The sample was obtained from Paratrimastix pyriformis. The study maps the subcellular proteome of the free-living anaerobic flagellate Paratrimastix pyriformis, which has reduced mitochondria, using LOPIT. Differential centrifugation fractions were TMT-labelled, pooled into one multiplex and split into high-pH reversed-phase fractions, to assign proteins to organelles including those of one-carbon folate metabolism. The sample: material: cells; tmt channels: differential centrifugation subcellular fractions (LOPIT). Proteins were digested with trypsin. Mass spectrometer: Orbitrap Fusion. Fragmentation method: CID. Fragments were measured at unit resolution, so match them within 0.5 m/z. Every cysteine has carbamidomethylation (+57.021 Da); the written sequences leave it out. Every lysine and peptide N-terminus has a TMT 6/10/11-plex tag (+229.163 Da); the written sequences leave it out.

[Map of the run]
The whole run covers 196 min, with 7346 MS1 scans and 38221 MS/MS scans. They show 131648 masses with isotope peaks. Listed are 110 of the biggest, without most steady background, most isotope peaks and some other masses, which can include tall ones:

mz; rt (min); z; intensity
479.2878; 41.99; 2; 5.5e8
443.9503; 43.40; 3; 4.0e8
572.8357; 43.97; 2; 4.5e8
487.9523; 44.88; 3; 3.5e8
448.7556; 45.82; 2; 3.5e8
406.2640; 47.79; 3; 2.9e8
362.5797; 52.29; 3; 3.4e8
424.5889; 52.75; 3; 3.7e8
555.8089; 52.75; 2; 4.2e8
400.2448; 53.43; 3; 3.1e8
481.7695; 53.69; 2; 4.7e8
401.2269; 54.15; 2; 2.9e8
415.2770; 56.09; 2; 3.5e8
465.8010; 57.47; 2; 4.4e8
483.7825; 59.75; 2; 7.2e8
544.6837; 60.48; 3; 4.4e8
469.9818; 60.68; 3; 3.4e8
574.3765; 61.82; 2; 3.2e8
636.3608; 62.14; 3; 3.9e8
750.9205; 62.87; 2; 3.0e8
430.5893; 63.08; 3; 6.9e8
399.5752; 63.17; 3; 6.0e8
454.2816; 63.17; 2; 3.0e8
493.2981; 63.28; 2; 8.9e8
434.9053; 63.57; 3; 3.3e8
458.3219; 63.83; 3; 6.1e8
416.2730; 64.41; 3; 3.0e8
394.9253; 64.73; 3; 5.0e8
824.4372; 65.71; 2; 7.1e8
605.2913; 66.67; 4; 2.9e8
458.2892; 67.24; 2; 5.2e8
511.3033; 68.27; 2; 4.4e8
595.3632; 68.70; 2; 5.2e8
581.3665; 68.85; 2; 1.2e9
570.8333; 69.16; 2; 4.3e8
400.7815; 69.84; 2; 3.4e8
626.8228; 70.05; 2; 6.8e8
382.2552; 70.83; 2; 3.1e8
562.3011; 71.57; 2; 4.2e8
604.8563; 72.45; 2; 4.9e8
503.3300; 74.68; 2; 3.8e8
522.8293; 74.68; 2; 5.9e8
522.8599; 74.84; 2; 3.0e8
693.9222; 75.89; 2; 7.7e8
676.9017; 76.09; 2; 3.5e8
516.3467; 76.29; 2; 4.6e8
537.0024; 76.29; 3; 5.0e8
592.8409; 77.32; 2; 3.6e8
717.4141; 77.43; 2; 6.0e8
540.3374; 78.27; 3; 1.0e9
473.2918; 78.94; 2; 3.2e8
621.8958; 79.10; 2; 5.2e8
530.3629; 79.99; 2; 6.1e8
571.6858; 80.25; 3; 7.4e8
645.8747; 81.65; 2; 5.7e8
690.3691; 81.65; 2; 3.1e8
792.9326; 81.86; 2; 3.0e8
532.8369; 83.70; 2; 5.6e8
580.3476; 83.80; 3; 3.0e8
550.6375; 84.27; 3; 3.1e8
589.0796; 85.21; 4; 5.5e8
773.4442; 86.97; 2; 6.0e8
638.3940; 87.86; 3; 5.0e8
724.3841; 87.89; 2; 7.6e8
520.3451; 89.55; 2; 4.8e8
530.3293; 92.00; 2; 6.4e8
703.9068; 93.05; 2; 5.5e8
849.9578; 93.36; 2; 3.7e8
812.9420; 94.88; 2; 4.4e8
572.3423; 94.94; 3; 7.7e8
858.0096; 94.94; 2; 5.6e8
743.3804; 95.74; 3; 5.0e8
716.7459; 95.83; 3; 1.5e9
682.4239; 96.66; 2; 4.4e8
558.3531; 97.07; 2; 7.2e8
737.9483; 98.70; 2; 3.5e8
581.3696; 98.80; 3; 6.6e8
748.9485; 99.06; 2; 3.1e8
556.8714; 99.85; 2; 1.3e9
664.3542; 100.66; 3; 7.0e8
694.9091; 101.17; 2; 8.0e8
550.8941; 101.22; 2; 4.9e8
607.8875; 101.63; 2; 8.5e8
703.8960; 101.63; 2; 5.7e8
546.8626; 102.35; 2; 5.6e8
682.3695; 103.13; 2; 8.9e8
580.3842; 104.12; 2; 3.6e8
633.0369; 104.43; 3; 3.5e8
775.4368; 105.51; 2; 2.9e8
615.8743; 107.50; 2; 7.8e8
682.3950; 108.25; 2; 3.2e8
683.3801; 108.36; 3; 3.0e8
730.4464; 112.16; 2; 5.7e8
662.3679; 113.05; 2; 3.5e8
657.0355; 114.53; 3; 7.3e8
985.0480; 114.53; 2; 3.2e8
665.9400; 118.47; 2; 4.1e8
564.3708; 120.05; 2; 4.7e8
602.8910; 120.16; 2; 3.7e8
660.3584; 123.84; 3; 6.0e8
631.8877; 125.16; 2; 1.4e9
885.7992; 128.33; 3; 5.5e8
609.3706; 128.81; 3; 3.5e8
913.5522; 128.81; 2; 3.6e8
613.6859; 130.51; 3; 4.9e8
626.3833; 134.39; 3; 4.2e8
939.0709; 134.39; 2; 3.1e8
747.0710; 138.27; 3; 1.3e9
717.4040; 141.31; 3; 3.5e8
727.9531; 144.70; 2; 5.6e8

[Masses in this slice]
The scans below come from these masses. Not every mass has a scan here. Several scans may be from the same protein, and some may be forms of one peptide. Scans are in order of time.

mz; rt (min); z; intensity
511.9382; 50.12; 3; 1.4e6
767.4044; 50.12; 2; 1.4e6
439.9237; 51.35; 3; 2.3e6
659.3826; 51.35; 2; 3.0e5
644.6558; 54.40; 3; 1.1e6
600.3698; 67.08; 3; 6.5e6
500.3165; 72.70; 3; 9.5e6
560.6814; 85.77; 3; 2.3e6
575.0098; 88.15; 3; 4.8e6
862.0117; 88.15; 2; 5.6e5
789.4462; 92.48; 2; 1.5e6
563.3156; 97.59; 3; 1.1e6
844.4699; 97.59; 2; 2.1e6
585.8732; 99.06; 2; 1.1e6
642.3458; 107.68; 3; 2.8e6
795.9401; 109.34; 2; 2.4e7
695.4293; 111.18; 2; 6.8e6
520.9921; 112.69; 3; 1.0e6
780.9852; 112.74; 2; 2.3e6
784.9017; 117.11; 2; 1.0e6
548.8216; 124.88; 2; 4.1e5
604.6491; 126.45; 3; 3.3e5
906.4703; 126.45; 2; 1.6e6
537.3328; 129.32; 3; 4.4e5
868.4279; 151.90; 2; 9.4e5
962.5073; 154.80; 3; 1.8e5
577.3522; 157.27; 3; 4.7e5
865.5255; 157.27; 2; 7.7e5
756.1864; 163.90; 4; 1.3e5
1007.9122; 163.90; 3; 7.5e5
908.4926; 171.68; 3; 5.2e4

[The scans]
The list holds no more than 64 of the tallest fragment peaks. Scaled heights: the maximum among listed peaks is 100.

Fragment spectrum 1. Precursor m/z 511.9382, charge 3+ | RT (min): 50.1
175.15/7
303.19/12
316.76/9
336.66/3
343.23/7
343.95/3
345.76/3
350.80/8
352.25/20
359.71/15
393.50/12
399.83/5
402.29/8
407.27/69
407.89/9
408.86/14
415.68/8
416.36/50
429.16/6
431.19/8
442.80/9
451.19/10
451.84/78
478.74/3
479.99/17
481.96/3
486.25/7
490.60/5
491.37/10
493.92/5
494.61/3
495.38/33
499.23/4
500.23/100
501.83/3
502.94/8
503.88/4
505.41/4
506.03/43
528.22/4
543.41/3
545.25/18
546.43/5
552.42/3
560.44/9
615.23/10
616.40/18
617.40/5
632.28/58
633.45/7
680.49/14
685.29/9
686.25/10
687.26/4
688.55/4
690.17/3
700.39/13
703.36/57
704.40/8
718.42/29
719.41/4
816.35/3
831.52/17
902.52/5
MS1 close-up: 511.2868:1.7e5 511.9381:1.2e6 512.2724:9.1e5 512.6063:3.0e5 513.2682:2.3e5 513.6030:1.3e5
Assignments:
| m/z | ion |
|---|---|
| 175.15 | y1 |
| 303.19 | y2 |
| 316.76 | y5^2+ |
| 352.25 | y6^2+ |
| 359.71 | b5^2+ |
| 407.27 | b6-H2O^2+ |
| 408.86 | y7^2+ |
| 416.36 | b6^2+ |
| 431.19 | y3 |
| 442.80 | b7-H2O^2+ |
| 451.84 | b7^2+ |
| 486.25 | b8-H2O^2+ |
| 495.38 | b8^2+ |
| 506.03 | precursor-H2O^3+ |
| 528.22 | y4-NH3 |
| 545.25 | y4 |
| 546.43 | y4 isotope |
| 552.42 | b9^2+ |
| 560.44 | b3 |
| 615.23 | y5-NH3 |
| 616.40 | b10^2+ |
| 632.28 | y5 |
| 633.45 | y5 isotope |
| 680.49 | b11^2+ |
| 700.39 | b5-H2O |
| 703.36 | y6 |
| 704.40 | y6 isotope |
| 718.42 | b5 |
| 719.41 | b5 isotope |
| 816.35 | y7 |
| 831.52 | b6 |
| 902.52 | b7 |
Peptide call: QAMGTIASNQQR
Certainty: 99%

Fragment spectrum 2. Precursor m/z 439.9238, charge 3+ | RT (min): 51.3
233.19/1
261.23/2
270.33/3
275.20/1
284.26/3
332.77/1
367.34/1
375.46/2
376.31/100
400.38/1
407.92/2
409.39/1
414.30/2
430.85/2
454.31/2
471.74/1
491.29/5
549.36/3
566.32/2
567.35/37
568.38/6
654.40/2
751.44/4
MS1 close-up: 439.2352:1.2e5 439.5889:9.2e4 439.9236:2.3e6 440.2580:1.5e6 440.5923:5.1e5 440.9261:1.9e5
Assignments:
| m/z | ion |
|---|---|
| 284.26 | b3^2+ |
| 376.31 | y1 |
| 414.30 | b5^2+ |
| 454.31 | b2 |
| 491.29 | y2 |
| 549.36 | b3-H2O |
| 567.35 | b3 |
| 568.38 | b3 isotope |
| 654.40 | y3 |
| 751.44 | y4 |
Peptide call: HSIPYDK
Certainty: 99%

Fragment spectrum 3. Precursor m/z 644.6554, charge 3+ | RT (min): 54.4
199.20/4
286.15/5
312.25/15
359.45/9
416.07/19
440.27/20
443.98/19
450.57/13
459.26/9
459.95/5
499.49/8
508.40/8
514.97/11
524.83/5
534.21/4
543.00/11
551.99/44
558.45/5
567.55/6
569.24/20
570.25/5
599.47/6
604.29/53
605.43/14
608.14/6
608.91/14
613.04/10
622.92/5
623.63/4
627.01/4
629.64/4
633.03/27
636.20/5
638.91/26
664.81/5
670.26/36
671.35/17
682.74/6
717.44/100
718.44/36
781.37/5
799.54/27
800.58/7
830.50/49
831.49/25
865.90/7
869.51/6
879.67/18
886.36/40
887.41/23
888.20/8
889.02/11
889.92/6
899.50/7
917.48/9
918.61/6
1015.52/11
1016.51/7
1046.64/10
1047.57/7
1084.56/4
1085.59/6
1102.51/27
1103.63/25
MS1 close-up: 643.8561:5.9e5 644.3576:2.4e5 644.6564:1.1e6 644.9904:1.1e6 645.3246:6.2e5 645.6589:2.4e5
Assignments:
| m/z | ion |
|---|---|
| 312.25 | y2 |
| 359.45 | b5^2+ |
| 440.27 | y3 |
| 443.98 | y7^2+ |
| 459.26 | b7^2+ |
| 499.49 | y8-H2O^2+ |
| 508.40 | y8^2+ |
| 551.99 | y9^2+ |
| 558.45 | b9-H2O^2+ |
| 567.55 | b9^2+ |
| 569.24 | y4 |
| 570.25 | y4 isotope |
| 604.29 | b4 |
| 605.43 | b4 isotope |
| 622.92 | b10-H2O^2+ |
| 638.91 | precursor-H2O^3+ |
| 664.81 | y11^2+ |
| 670.26 | y5 |
| 671.35 | y5 isotope |
| 717.44 | b5 |
| 718.44 | b5 isotope |
| 781.37 | y6-H2O |
| 799.54 | y6 |
| 800.58 | y6 isotope |
| 830.50 | b6 |
| 831.49 | b6 isotope |
| 879.67 | b14^2+ |
| 886.36 | y7 |
| 887.41 | y7 isotope |
| 899.50 | b7-H2O |
| 917.48 | b7 |
| 918.61 | b7 isotope |
| 1015.52 | y8 |
| 1016.51 | y8 isotope |
| 1046.64 | b8 |
| 1047.57 | b8 isotope |
| 1102.51 | y9 |
Peptide call: GSTEIISESETEQHR
Certainty: 99%

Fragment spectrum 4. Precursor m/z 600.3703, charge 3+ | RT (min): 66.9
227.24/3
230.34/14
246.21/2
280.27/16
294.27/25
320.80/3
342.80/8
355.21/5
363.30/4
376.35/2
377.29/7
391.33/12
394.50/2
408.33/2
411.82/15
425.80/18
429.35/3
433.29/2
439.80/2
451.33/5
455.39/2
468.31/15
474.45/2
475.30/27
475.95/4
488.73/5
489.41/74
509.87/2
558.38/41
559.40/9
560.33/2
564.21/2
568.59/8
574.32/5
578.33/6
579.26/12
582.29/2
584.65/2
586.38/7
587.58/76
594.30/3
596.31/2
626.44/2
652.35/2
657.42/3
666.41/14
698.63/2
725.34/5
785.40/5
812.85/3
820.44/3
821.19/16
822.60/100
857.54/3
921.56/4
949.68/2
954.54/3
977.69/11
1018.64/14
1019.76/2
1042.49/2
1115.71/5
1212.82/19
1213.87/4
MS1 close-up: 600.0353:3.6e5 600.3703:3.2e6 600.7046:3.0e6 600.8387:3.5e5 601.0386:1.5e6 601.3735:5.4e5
Assignments:
| m/z | ion |
|---|---|
| 294.27 | b1^2+ |
| 342.80 | b2^2+ |
| 363.30 | y6^2+ |
| 391.33 | b3^2+ |
| 411.82 | y7^2+ |
| 451.33 | y4-NH3 |
| 468.31 | y4 |
| 489.41 | b5^2+ |
| 558.38 | y10^2+ |
| 587.58 | b1 |
| 596.31 | y5 |
| 666.41 | b8^2+ |
| 725.34 | y6 |
| 822.60 | y7 |
| 921.56 | y8 |
| 977.69 | b5 |
| 1018.64 | y9 |
| 1019.76 | y9 isotope |
| 1115.71 | y10 |
| 1212.82 | y11 |
| 1213.87 | y11 isotope |
Peptide call: KPPPVPEQPPVR
Certainty: 99%

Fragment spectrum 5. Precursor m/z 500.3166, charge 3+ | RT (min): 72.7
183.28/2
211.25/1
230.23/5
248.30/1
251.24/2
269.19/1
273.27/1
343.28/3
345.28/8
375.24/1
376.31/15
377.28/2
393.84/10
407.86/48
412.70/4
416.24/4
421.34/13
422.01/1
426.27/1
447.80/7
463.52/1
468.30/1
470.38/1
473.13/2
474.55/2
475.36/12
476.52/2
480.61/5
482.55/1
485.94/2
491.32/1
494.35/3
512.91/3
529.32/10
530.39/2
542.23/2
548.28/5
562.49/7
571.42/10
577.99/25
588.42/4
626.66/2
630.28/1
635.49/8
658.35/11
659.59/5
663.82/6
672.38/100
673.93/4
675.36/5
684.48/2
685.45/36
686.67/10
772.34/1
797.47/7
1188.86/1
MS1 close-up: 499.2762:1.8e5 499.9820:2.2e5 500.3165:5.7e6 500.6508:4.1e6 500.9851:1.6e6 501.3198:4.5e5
Assignments:
| m/z | ion |
|---|---|
| 251.24 | b2^2+ |
| 343.28 | b4^2+ |
| 345.28 | b1 |
| 376.31 | y1 |
| 377.28 | y1 isotope |
| 407.86 | y5^2+ |
| 475.36 | y2 |
| 476.52 | y2 isotope |
| 494.35 | precursor-H2O^3+ |
| 512.91 | b7^2+ |
| 562.49 | b8^2+ |
| 577.99 | y8^2+ |
| 685.45 | b4 |
| 797.47 | y5-NH3 |
Peptide call: DRALLEPVK
Certainty: 25%

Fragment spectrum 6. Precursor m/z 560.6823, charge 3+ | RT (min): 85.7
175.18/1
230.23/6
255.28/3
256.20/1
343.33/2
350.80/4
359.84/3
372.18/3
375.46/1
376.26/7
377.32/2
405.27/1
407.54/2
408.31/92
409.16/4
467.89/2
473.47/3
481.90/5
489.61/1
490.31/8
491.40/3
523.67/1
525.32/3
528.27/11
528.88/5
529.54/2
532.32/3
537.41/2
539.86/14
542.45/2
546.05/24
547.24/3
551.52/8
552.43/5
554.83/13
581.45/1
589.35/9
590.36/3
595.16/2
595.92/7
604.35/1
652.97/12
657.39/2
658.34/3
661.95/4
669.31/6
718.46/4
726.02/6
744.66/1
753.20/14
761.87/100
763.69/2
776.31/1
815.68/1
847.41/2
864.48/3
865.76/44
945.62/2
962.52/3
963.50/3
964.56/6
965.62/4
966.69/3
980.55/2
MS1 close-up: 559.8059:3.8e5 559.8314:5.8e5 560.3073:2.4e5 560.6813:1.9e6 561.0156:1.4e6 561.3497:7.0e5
Assignments: none
Peptide call: not identified

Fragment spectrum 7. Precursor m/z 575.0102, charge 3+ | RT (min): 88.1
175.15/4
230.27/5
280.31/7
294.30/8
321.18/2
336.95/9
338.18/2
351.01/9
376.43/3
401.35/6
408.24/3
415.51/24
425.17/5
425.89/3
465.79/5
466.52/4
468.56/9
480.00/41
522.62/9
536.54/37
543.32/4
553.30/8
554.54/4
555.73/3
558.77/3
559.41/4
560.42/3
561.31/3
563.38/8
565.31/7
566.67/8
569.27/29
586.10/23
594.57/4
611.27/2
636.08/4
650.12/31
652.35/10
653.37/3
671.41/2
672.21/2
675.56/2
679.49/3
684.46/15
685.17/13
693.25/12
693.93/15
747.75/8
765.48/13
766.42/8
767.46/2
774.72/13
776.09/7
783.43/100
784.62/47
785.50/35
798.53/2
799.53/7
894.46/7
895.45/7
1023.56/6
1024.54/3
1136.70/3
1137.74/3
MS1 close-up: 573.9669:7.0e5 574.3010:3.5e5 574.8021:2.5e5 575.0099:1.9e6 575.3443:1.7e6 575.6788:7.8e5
Assignments:
| m/z | ion |
|---|---|
| 175.15 | y1 |
| 294.30 | b1^2+ |
| 321.18 | y2-NH3 |
| 351.01 | b2^2+ |
| 408.24 | y3-NH3 |
| 415.51 | b3^2+ |
| 425.17 | y3 |
| 480.00 | b4^2+ |
| 536.54 | b5^2+ |
| 553.30 | y4 |
| 559.41 | a1 |
| 586.10 | b6^2+ |
| 650.12 | b7^2+ |
| 652.35 | y5 |
| 653.37 | y5 isotope |
| 684.46 | b8-H2O^2+ |
| 693.25 | b8^2+ |
| 765.48 | y6 |
| 766.42 | y6 isotope |
| 894.46 | y7 |
| 1023.56 | y8 |
| 1024.54 | y8 isotope |
| 1136.70 | y9 |
Peptide call: KIEEIVQSYR
Certainty: 99%

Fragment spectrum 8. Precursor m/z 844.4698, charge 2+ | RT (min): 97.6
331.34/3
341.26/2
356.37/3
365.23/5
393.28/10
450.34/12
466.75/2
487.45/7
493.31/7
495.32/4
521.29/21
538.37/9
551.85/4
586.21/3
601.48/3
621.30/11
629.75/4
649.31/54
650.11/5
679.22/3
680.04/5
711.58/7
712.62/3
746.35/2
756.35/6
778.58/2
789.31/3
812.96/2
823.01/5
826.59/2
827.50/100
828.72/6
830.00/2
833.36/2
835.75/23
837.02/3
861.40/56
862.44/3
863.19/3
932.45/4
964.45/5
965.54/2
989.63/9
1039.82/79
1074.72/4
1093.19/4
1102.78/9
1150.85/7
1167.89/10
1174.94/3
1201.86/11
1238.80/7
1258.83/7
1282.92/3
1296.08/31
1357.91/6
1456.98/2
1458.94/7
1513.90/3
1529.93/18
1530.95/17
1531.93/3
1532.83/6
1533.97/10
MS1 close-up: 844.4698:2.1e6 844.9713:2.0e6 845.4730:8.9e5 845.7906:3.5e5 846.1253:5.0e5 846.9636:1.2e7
Assignments:
| m/z | ion |
|---|---|
| 331.34 | y3 |
| 365.23 | a1 |
| 393.28 | b1 |
| 450.34 | b2 |
| 487.45 | y5 |
| 493.31 | a3 |
| 521.29 | b3 |
| 621.30 | a4 |
| 649.31 | b4 |
| 746.35 | b5 |
| 827.50 | y9 |
| 835.75 | precursor-H2O^2+ |
| 861.40 | b6 |
| 862.44 | b6 isotope |
| 932.45 | b7 |
| 989.63 | b8 |
| 1039.82 | y11 |
| 1074.72 | a9 |
| 1102.78 | b9 |
| 1150.85 | y12-NH3 |
| 1167.89 | y12 |
| 1201.86 | b10 |
| 1238.80 | y13 |
| 1258.83 | b11 |
| 1296.08 | y14 |
| 1357.91 | b12 |
| 1456.98 | b13 |
| 1513.90 | b14 |
Peptide call: YGAQPDAGLVGVVGR
Certainty: 99%

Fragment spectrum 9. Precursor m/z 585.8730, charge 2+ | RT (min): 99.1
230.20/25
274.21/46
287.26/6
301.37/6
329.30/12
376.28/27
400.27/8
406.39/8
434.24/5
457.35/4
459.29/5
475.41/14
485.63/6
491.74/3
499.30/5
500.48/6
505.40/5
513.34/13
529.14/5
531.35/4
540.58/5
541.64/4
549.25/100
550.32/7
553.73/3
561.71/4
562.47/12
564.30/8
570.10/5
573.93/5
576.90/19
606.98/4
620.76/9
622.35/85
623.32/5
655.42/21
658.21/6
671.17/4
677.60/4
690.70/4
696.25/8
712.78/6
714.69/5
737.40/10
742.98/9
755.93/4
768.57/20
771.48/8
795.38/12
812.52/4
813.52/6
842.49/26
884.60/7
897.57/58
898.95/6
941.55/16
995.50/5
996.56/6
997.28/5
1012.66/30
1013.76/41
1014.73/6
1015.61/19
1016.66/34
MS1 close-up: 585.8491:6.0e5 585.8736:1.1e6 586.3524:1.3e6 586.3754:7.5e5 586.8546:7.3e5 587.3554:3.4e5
Assignments:
| m/z | ion |
|---|---|
| 274.21 | y2 |
| 301.37 | a1 |
| 329.30 | b1 |
| 400.27 | b2 |
| 499.30 | y4-NH3 |
| 513.34 | b3 |
| 576.90 | precursor-H2O^2+ |
| 655.42 | b5 |
| 768.57 | b6 |
| 771.48 | y7 |
| 842.49 | y8 |
| 897.57 | b7 |
| 996.56 | b8 |
Peptide call: VALAAIEVR
Certainty: 85%

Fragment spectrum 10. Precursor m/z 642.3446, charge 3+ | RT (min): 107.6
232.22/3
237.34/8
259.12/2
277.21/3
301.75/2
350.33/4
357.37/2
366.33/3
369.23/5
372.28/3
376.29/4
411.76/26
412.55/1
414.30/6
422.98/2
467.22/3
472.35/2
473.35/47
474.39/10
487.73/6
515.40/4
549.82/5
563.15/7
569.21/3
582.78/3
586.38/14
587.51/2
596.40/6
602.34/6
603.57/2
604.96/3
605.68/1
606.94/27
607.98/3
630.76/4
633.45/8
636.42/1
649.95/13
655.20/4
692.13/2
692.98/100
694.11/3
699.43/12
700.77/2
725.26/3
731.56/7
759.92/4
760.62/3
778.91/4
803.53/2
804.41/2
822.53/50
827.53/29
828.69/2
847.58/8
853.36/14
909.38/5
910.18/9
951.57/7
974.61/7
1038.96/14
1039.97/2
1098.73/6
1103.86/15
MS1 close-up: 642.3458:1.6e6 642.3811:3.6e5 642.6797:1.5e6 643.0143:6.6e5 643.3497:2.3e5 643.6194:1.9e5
Assignments:
| m/z | ion |
|---|---|
| 232.22 | y2 |
| 369.23 | y3 |
| 411.76 | y7^2+ |
| 515.40 | b2 |
| 549.82 | y9^2+ |
| 586.38 | b3 |
| 587.51 | b3 isotope |
| 596.40 | y5 |
| 699.43 | b4 |
| 822.53 | y7 |
| 827.53 | b5 |
| 828.69 | b5 isotope |
| 847.58 | b12^2+ |
| 951.57 | y8 |
| 974.61 | b6 |
| 1098.73 | y9 |
| 1103.86 | b7 |
Peptide call: WVALQFEPENIHGR
Certainty: 99%

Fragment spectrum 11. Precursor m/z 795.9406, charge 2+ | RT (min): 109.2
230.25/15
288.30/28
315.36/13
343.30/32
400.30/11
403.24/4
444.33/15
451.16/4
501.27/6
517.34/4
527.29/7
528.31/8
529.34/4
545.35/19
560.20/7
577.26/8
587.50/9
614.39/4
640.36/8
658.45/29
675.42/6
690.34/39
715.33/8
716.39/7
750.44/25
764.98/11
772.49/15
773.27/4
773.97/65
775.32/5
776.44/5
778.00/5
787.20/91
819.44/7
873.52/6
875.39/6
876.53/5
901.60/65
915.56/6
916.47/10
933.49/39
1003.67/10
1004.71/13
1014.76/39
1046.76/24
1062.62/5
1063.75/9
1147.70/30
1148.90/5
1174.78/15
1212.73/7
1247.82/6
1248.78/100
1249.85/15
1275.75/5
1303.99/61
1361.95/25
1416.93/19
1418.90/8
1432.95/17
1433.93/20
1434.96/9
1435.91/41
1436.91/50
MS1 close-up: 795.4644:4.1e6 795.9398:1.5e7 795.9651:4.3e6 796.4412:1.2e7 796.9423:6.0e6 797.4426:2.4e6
Assignments:
| m/z | ion |
|---|---|
| 288.30 | y2 |
| 315.36 | a1 |
| 343.30 | b1 |
| 400.30 | y3-NH3 |
| 444.33 | b2 |
| 517.34 | a3 |
| 527.29 | b3-H2O |
| 545.35 | b3 |
| 560.20 | y4-NH3 |
| 577.26 | y4 |
| 640.36 | b4-H2O |
| 658.45 | b4 |
| 690.34 | y5 |
| 772.49 | b5 |
| 787.20 | precursor-H2O^2+ |
| 819.44 | y6 |
| 873.52 | a6 |
| 901.60 | b6 |
| 915.56 | y7-H2O |
| 916.47 | y7-NH3 |
| 933.49 | y7 |
| 1014.76 | b7 |
| 1046.76 | y8 |
| 1147.70 | y9 |
| 1148.90 | y9 isotope |
| 1174.78 | b8 |
| 1248.78 | y10 |
| 1249.85 | y10 isotope |
| 1275.75 | a9 |
| 1303.99 | b9 |
| 1416.93 | b10 |
Peptide call: LTTINEICELR
Certainty: 99%

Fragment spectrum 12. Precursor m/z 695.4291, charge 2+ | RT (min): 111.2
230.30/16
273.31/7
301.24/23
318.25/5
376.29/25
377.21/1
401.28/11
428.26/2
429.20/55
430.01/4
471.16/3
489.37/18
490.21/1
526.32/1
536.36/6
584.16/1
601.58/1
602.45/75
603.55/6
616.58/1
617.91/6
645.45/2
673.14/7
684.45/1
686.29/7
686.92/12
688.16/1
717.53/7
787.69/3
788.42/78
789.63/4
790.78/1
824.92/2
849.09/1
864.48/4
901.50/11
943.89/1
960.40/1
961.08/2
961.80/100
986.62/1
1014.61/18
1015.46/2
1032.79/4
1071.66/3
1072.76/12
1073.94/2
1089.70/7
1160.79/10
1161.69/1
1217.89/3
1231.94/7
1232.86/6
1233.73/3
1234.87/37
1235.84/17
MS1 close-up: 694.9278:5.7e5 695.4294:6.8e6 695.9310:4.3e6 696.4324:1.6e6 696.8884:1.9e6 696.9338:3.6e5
Assignments:
| m/z | ion |
|---|---|
| 273.31 | a1 |
| 301.24 | b1 |
| 376.29 | y1 |
| 377.21 | y1 isotope |
| 401.28 | a2 |
| 429.20 | b2 |
| 430.01 | b2 isotope |
| 489.37 | y2 |
| 490.21 | y2 isotope |
| 526.32 | b3 |
| 536.36 | y7-H2O^2+ |
| 602.45 | y3 |
| 603.55 | y3 isotope |
| 717.53 | y4 |
| 788.42 | b5 |
| 864.48 | y5 |
| 901.50 | b6 |
| 961.80 | y6 |
| 1014.61 | b7 |
| 1015.46 | b7 isotope |
| 1071.66 | y7-H2O |
| 1089.70 | y7 |
Peptide call: AQPFDILK
Certainty: 99%

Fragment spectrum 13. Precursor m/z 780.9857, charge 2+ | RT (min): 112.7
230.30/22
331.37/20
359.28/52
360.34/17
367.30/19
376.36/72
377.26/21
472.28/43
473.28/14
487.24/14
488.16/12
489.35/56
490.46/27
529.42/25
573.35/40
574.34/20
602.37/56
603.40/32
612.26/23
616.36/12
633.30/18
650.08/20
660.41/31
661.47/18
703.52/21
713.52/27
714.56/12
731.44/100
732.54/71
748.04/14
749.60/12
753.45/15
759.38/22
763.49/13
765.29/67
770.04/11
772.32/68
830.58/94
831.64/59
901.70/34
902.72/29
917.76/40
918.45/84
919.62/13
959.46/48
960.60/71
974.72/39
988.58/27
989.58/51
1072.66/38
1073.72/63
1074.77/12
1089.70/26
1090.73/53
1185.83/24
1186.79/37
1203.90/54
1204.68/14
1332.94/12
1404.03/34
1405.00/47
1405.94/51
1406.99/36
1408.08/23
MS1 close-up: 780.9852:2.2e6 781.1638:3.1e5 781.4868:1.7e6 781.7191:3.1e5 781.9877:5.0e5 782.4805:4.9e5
Assignments:
| m/z | ion |
|---|---|
| 331.37 | a1 |
| 359.28 | b1 |
| 360.34 | b1 isotope |
| 376.36 | y1 |
| 377.26 | y1 isotope |
| 472.28 | b2 |
| 473.28 | b2 isotope |
| 489.35 | y2 |
| 573.35 | b3 |
| 574.34 | b3 isotope |
| 602.37 | y3 |
| 660.41 | b4 |
| 713.52 | y4-H2O |
| 714.56 | y4-H2O isotope |
| 731.44 | b5 or y4 |
| 772.32 | precursor-H2O^2+ |
| 830.58 | y5 |
| 831.64 | y5 isotope |
| 901.70 | y6 |
| 959.46 | b7 |
| 988.58 | y7 |
| 1072.66 | b8 |
| 1089.70 | y8 |
| 1185.83 | b9 or y9-NH3 |
Peptide call: ELTSAVEIIK
Certainty: 99%

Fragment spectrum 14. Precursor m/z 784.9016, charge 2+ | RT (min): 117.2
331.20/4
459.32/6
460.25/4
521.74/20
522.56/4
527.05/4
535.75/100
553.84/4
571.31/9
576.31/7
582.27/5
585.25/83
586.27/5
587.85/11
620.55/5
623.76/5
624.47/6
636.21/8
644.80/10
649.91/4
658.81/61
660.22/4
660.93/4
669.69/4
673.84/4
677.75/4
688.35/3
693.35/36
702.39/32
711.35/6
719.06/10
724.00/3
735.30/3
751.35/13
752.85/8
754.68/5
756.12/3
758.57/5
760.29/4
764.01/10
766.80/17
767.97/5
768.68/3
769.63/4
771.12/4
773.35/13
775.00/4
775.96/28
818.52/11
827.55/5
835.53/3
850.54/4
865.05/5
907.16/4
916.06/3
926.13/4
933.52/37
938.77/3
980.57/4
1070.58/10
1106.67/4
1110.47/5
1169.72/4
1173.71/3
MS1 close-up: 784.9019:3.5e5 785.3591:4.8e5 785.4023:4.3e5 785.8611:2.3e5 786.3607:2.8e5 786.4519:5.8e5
Assignments:
| m/z | ion |
|---|---|
| 331.20 | b1 |
| 459.32 | b2 |
| 535.75 | b7^2+ |
| 585.25 | b8^2+ |
| 658.81 | b9^2+ |
| 702.39 | b4-NH3 or b10^2+ |
| 751.35 | y6 |
| 775.96 | precursor-H2O^2+ |
| 818.52 | b5 |
| 850.54 | y7 |
| 933.52 | b6 |
| 1070.58 | b7 |
| 1110.47 | y9 |
| 1169.72 | b8 |
Peptide call: TQPYVDHVFSF
Certainty: 99%

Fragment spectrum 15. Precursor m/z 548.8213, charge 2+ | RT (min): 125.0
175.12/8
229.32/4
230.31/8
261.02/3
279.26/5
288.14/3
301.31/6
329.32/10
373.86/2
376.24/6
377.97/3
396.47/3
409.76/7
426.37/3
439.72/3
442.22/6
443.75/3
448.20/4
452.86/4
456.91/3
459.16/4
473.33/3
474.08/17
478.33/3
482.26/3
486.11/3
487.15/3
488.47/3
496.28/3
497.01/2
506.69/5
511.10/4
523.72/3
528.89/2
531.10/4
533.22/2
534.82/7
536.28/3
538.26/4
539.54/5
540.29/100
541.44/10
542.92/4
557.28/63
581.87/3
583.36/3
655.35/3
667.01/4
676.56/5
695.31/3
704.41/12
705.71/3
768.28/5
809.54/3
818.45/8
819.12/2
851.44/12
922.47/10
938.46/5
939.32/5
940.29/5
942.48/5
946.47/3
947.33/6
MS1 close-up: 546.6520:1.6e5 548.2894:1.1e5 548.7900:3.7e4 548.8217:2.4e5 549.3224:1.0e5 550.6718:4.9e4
Assignments:
| m/z | ion |
|---|---|
| 175.12 | y1 |
| 329.32 | b1 |
| 442.22 | b2 |
| 540.29 | y4 |
| 541.44 | y4 isotope |
| 557.28 | b3 |
| 655.35 | y5 |
| 704.41 | b4 |
| 768.28 | y6 |
| 851.44 | b5 |
| 922.47 | b6 |
Peptide call: VLDFFAR
Certainty: 99%

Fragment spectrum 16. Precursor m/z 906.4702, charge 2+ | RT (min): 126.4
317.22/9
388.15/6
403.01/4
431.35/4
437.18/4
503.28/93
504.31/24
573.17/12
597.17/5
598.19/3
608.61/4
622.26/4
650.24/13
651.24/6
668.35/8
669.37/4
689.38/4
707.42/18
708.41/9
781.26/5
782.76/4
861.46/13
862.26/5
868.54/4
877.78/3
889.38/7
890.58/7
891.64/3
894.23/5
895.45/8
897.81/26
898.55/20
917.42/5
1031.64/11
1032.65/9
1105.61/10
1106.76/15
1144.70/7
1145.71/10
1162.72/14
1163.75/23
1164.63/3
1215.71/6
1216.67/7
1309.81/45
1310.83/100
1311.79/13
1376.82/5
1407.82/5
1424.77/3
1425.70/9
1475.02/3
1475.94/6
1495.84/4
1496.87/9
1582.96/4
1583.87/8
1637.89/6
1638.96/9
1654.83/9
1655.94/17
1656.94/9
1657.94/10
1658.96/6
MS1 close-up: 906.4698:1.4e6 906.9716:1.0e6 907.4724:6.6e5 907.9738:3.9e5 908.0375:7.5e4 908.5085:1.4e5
Assignments:
| m/z | ion |
|---|---|
| 317.22 | b1 |
| 388.15 | b2 |
| 437.18 | y3 |
| 503.28 | b3 |
| 504.31 | b3 isotope |
| 650.24 | b4 |
| 668.35 | y5 |
| 669.37 | y5 isotope |
| 689.38 | b5-H2O |
| 707.42 | b5 |
| 708.41 | b5 isotope |
| 895.45 | y7 |
| 897.81 | precursor-H2O^2+ |
| 917.42 | b7 |
| 1031.64 | b8 |
| 1105.61 | y9 |
| 1144.70 | b9 |
| 1145.71 | y10-NH3 |
| 1162.72 | y10 |
| 1215.71 | b10 |
| 1309.81 | y11 |
| 1407.82 | y12-NH3 |
| 1424.77 | y12 |
| 1495.84 | y13 |
| 1637.89 | b13 |
Peptide call: SADFGPLNLACVYR
Certainty: 99%

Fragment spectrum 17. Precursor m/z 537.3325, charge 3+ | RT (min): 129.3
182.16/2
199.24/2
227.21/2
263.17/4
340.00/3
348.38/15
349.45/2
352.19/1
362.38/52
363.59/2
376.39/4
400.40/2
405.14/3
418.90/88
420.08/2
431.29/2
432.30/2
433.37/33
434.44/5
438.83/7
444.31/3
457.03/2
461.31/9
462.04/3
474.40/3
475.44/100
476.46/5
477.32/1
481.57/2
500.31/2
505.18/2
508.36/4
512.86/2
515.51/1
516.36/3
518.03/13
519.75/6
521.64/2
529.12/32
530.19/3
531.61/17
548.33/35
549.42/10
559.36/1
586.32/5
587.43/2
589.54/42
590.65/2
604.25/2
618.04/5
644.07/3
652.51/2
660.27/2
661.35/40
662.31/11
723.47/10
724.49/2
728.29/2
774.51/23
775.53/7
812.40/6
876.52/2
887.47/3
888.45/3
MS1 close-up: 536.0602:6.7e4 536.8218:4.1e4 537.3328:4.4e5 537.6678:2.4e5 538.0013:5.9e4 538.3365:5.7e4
Assignments:
| m/z | ion |
|---|---|
| 362.38 | b4^2+ |
| 376.39 | y1 |
| 400.40 | b2 |
| 418.90 | b5^2+ |
| 433.37 | y2 |
| 434.44 | y2 isotope |
| 444.31 | y6^2+ |
| 475.44 | b6^2+ |
| 548.33 | y3 |
| 549.42 | y3 isotope |
| 586.32 | b3 |
| 587.43 | b3 isotope |
| 589.54 | b8^2+ |
| 618.04 | b9^2+ |
| 661.35 | y4 |
| 662.31 | y4 isotope |
| 723.47 | b4 |
| 724.49 | b4 isotope |
| 774.51 | y5 |
| 775.53 | y5 isotope |
Peptide call: GLWHLLLDGK
Certainty: 99%

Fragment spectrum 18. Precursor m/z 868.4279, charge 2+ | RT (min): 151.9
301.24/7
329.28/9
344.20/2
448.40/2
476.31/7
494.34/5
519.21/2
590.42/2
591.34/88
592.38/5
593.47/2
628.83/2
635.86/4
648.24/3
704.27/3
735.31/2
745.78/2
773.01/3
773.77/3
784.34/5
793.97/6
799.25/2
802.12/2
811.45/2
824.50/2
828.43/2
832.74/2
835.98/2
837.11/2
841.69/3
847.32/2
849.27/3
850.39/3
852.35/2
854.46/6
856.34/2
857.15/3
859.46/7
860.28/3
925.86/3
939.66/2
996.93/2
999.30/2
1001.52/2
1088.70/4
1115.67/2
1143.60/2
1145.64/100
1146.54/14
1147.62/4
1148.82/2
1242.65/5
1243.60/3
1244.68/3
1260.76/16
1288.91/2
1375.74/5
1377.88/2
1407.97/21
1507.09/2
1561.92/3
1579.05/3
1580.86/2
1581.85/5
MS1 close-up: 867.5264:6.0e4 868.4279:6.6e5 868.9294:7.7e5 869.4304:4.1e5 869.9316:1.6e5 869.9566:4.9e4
Assignments:
| m/z | ion |
|---|---|
| 301.24 | a1 |
| 329.28 | b1 |
| 448.40 | a2 |
| 476.31 | b2 |
| 591.34 | b3 |
| 592.38 | b3 isotope |
| 648.24 | b4 |
| 735.31 | b5 |
| 859.46 | precursor-H2O^2+ |
| 1088.70 | y9 |
| 1115.67 | a9 |
| 1143.60 | b9 |
| 1145.64 | y10 |
| 1146.54 | y10 isotope |
| 1242.65 | y11-H2O |
| 1244.68 | b10 |
| 1260.76 | y11 |
| 1375.74 | b11 |
| 1407.97 | y12 |
| 1561.92 | b12 |
Peptide call: VFN(deam)GSFGGFTMWR
Certainty: 95%

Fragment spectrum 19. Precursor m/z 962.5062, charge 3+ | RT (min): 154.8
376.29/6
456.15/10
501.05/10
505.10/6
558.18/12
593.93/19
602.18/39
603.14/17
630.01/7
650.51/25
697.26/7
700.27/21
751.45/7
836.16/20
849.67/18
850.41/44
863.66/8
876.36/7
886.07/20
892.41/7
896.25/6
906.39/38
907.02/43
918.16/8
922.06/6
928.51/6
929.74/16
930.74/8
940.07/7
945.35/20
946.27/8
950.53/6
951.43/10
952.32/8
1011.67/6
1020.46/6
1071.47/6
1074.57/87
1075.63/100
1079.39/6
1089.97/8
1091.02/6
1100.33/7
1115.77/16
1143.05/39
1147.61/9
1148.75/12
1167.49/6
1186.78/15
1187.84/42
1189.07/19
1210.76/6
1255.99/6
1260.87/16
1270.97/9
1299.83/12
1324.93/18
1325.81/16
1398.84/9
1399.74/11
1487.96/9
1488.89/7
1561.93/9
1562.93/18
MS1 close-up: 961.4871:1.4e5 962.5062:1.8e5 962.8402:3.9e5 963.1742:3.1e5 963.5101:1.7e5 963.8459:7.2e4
Assignments:
| m/z | ion |
|---|---|
| 501.05 | b8^2+ |
| 593.93 | b10^2+ |
| 650.51 | b11^2+ |
| 700.27 | b12^2+ |
| 850.41 | b14^2+ or y16^2+ |
| 863.66 | y9 |
| 886.07 | y17^2+ |
| 906.39 | b15^2+ |
| 929.74 | b7 |
| 930.74 | b7 isotope |
| 1074.57 | y11 |
| 1115.77 | b9 |
| 1143.05 | y22^2+ |
| 1148.75 | b20-H2O^2+ |
| 1186.78 | b10 |
| 1187.84 | y12 |
| 1270.97 | b22^2+ |
| 1299.83 | b11 |
| 1324.93 | y13 |
| 1325.81 | y13 isotope |
| 1398.84 | b12 |
| 1487.96 | y14 |
| 1488.89 | y14 isotope |
| 1561.93 | b13 |
Peptide call: GSLDPTEADAIVYHLPNFSGLLGGGR
Certainty: 90%

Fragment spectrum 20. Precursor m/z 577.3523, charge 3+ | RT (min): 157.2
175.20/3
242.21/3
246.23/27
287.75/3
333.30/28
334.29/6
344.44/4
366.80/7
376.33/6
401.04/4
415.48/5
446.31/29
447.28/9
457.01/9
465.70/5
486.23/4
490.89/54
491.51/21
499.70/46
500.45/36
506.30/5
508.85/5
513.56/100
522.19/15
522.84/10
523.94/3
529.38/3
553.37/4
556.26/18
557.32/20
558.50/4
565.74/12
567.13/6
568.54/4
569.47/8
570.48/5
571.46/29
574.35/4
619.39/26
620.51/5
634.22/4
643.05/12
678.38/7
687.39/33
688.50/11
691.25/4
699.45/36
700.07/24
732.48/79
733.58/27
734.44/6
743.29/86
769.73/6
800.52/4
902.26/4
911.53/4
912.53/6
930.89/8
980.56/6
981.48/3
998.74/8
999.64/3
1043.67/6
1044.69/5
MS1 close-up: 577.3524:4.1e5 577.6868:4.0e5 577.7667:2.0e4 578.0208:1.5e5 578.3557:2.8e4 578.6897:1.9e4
Assignments:
| m/z | ion |
|---|---|
| 175.20 | y1 |
| 246.23 | y2 |
| 287.75 | y5^2+ |
| 333.30 | y3 |
| 344.44 | y6^2+ |
| 446.31 | y4 |
| 447.28 | y4 isotope |
| 457.01 | b6-H2O^2+ |
| 490.89 | y9-H2O^2+ |
| 499.70 | y9^2+ |
| 506.30 | b2 |
| 513.56 | b7-H2O^2+ |
| 522.19 | b7^2+ |
| 556.26 | y10^2+ or y5-H2O |
| 557.32 | y5-NH3 |
| 558.50 | y5-NH3 isotope |
| 571.46 | precursor-H2O^3+ |
| 574.35 | y5 |
| 619.39 | b3 |
| 620.51 | b3 isotope |
| 643.05 | b9^2+ |
| 687.39 | y6 |
| 688.50 | y6 isotope |
| 699.45 | b10^2+ |
| 732.48 | b4 |
| 733.58 | b4 isotope |
| 743.29 | b11^2+ |
| 800.52 | y7 |
| 912.53 | b6-H2O |
| 998.74 | y9 |
| 999.64 | y9 isotope |
| 1043.67 | b7 |
| 1044.69 | b7 isotope |
Peptide call: EFILPTLLQISAR
Certainty: 99%

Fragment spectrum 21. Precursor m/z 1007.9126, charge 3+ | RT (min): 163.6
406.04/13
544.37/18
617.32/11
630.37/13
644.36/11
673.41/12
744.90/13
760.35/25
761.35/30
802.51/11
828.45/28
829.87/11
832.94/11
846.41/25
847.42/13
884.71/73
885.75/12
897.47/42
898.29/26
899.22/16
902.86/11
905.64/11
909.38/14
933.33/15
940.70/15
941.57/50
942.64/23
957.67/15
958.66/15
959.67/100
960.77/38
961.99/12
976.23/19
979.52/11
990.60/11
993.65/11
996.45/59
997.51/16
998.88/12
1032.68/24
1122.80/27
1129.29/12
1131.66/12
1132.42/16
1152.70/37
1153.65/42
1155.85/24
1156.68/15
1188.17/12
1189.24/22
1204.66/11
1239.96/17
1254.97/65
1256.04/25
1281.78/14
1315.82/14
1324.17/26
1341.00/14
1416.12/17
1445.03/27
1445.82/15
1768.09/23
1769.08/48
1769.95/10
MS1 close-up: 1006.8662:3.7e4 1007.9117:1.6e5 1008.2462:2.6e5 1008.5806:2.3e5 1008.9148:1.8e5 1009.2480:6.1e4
Assignments:
| m/z | ion |
|---|---|
| 544.37 | y4 |
| 644.36 | b4 |
| 673.41 | y5 |
| 760.35 | y6 |
| 846.41 | b6 |
| 847.42 | b6 isotope |
| 884.71 | y15^2+ |
| 897.47 | y7 |
| 898.29 | y7 isotope |
| 941.57 | b7-H2O |
| 942.64 | b7-H2O isotope |
| 959.67 | b7 |
| 960.77 | b7 isotope |
| 979.52 | y8-NH3 |
| 996.45 | y8 |
| 997.51 | y8 isotope |
| 1122.80 | b19-H2O^2+ |
| 1131.66 | b19^2+ |
| 1152.70 | y10 |
| 1155.85 | b9 |
| 1156.68 | b9 isotope |
| 1239.96 | b21^2+ |
| 1254.97 | b10 |
| 1256.04 | b10 isotope |
| 1281.78 | y11 |
| 1768.09 | y15 |
Peptide call: LLSTTTIPVVPLIYEGVVHSEQQLR
Certainty: 99%

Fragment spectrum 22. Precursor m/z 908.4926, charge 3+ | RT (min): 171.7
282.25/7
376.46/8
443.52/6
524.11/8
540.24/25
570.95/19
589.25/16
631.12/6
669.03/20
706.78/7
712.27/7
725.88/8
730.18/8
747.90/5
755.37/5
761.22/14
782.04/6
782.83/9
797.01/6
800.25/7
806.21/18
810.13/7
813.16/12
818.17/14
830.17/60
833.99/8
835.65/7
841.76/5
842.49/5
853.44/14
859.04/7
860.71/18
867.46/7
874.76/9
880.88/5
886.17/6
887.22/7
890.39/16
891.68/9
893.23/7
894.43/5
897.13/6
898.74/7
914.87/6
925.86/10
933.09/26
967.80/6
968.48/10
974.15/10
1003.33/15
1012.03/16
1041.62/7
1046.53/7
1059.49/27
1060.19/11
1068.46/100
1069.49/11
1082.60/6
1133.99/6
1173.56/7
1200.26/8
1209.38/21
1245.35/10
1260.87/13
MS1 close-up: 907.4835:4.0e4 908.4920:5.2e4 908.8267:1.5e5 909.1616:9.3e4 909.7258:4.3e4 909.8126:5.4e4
Assignments: none
Peptide call: not identified

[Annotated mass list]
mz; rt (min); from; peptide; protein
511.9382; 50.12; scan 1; QAMGTIASNQQR; DNA-directed RNA polymerase subunit beta (A0ABQ8USS4)
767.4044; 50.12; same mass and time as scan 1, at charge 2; QAMGTIASNQQR; DNA-directed RNA polymerase subunit beta (A0ABQ8USS4)
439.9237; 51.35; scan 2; HSIPYDK; DNA ligase III (A0ABQ8USF0)
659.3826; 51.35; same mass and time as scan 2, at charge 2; HSIPYDK; DNA ligase III (A0ABQ8USF0)
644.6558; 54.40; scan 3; GSTEIISESETEQHR; Fucosyltransferase (A0ABQ8UEJ2)
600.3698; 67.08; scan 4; KPPPVPEQPPVR; Fucosyltransferase (A0ABQ8UEJ2)
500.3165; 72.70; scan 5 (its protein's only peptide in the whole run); DRALLEPVK (only a guess); 3 (A0ABQ8UEG4), if the peptide is right (rests on one peptide)
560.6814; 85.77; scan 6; unknown; -
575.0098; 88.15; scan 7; KIEEIVQSYR; Fucosyltransferase (A0ABQ8UEJ2)
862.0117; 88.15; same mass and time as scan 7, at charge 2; KIEEIVQSYR; Fucosyltransferase (A0ABQ8UEJ2)
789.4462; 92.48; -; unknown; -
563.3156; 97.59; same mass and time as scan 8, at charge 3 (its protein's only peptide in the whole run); YGAQPDAGLVGVVGR; Uncharacterized protein (A0ABQ8UHE3) (rests on one peptide)
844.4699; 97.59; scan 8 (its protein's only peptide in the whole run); YGAQPDAGLVGVVGR; Uncharacterized protein (A0ABQ8UHE3) (rests on one peptide)
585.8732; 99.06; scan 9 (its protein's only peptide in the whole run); VALAAIEVR; Uncharacterized protein (A0ABQ8UY47) (rests on one peptide)
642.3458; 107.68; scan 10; WVALQFEPENIHGR; Fucosyltransferase (A0ABQ8UEJ2)
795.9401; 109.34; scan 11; LTTINEICELR; Ribosome biogenesis protein BRX1 (A0ABQ8USL6)
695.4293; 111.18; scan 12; AQPFDILK; DNA-directed RNA polymerase subunit beta (A0ABQ8USS4)
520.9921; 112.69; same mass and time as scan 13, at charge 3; ELTSAVEIIK; protein-tyrosine-phosphatase (A0ABQ8UNW3)
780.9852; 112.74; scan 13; ELTSAVEIIK; protein-tyrosine-phosphatase (A0ABQ8UNW3)
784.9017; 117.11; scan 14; TQPYVDHVFSF; Ribosome biogenesis protein BRX1 (A0ABQ8USL6)
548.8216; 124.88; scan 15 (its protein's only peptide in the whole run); VLDFFAR; Multidrug resistance-associated protein (A0ABQ8V079) (rests on one peptide)
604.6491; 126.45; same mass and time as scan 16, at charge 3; SADFGPLNLACVYR; protein-tyrosine-phosphatase (A0ABQ8UNW3)
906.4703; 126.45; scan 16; SADFGPLNLACVYR; protein-tyrosine-phosphatase (A0ABQ8UNW3)
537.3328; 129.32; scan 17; GLWHLLLDGK; Defective in cullin neddylation protein (A0ABQ8UFR0)
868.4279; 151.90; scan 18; VFN(deam)GSFGGFTMWR; Ribosome biogenesis protein BRX1 (A0ABQ8USL6)
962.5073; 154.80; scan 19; GSLDPTEADAIVYHLPNFSGLLGGGR; Fucosyltransferase (A0ABQ8UEJ2)
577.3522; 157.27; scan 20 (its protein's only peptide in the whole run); EFILPTLLQISAR; Growth hormone regulated TBC protein 1 A (A0ABQ8U6H7) (rests on one peptide)
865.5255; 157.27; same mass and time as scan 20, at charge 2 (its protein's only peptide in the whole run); EFILPTLLQISAR; Growth hormone regulated TBC protein 1 A (A0ABQ8U6H7) (rests on one peptide)
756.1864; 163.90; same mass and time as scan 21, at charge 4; LLSTTTIPVVPLIYEGVVHSEQQLR; DNA ligase III (A0ABQ8USF0)
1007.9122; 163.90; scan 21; LLSTTTIPVVPLIYEGVVHSEQQLR; DNA ligase III (A0ABQ8USF0)
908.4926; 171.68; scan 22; unknown; -

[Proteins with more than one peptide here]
- Scans 1 and 12: 2 peptides of DNA-directed RNA polymerase subunit beta (PAPYR_2188, A0ABQ8USS4). These scans cover residues 404-411 and 680-691 of its 1120 residues.
- Scans 2 and 21: 2 peptides of DNA ligase III (PAPYR_1228, A0ABQ8USF0). These scans cover residues 111-117 and 144-168 of its 234 residues.
- Scans 3, 4, 7, 10 and 19: 5 peptides of Fucosyltransferase (PAPYR_7480, A0ABQ8UEJ2). These scans cover residues 61-75, 97-108, 229-238, 287-312 and 319-332 of its 532 residues.
- Scans 11, 14 and 18: 3 peptides of Ribosome biogenesis protein BRX1 (PAPYR_2940, A0ABQ8USL6). These scans cover residues 47-57, 145-155 and 205-217 of its 290 residues.
- Scans 13 and 16: 2 peptides of protein-tyrosine-phosphatase (PAPYR_5070, A0ABQ8UNW3). These scans cover residues 4-13 and 46-59 of its 862 residues.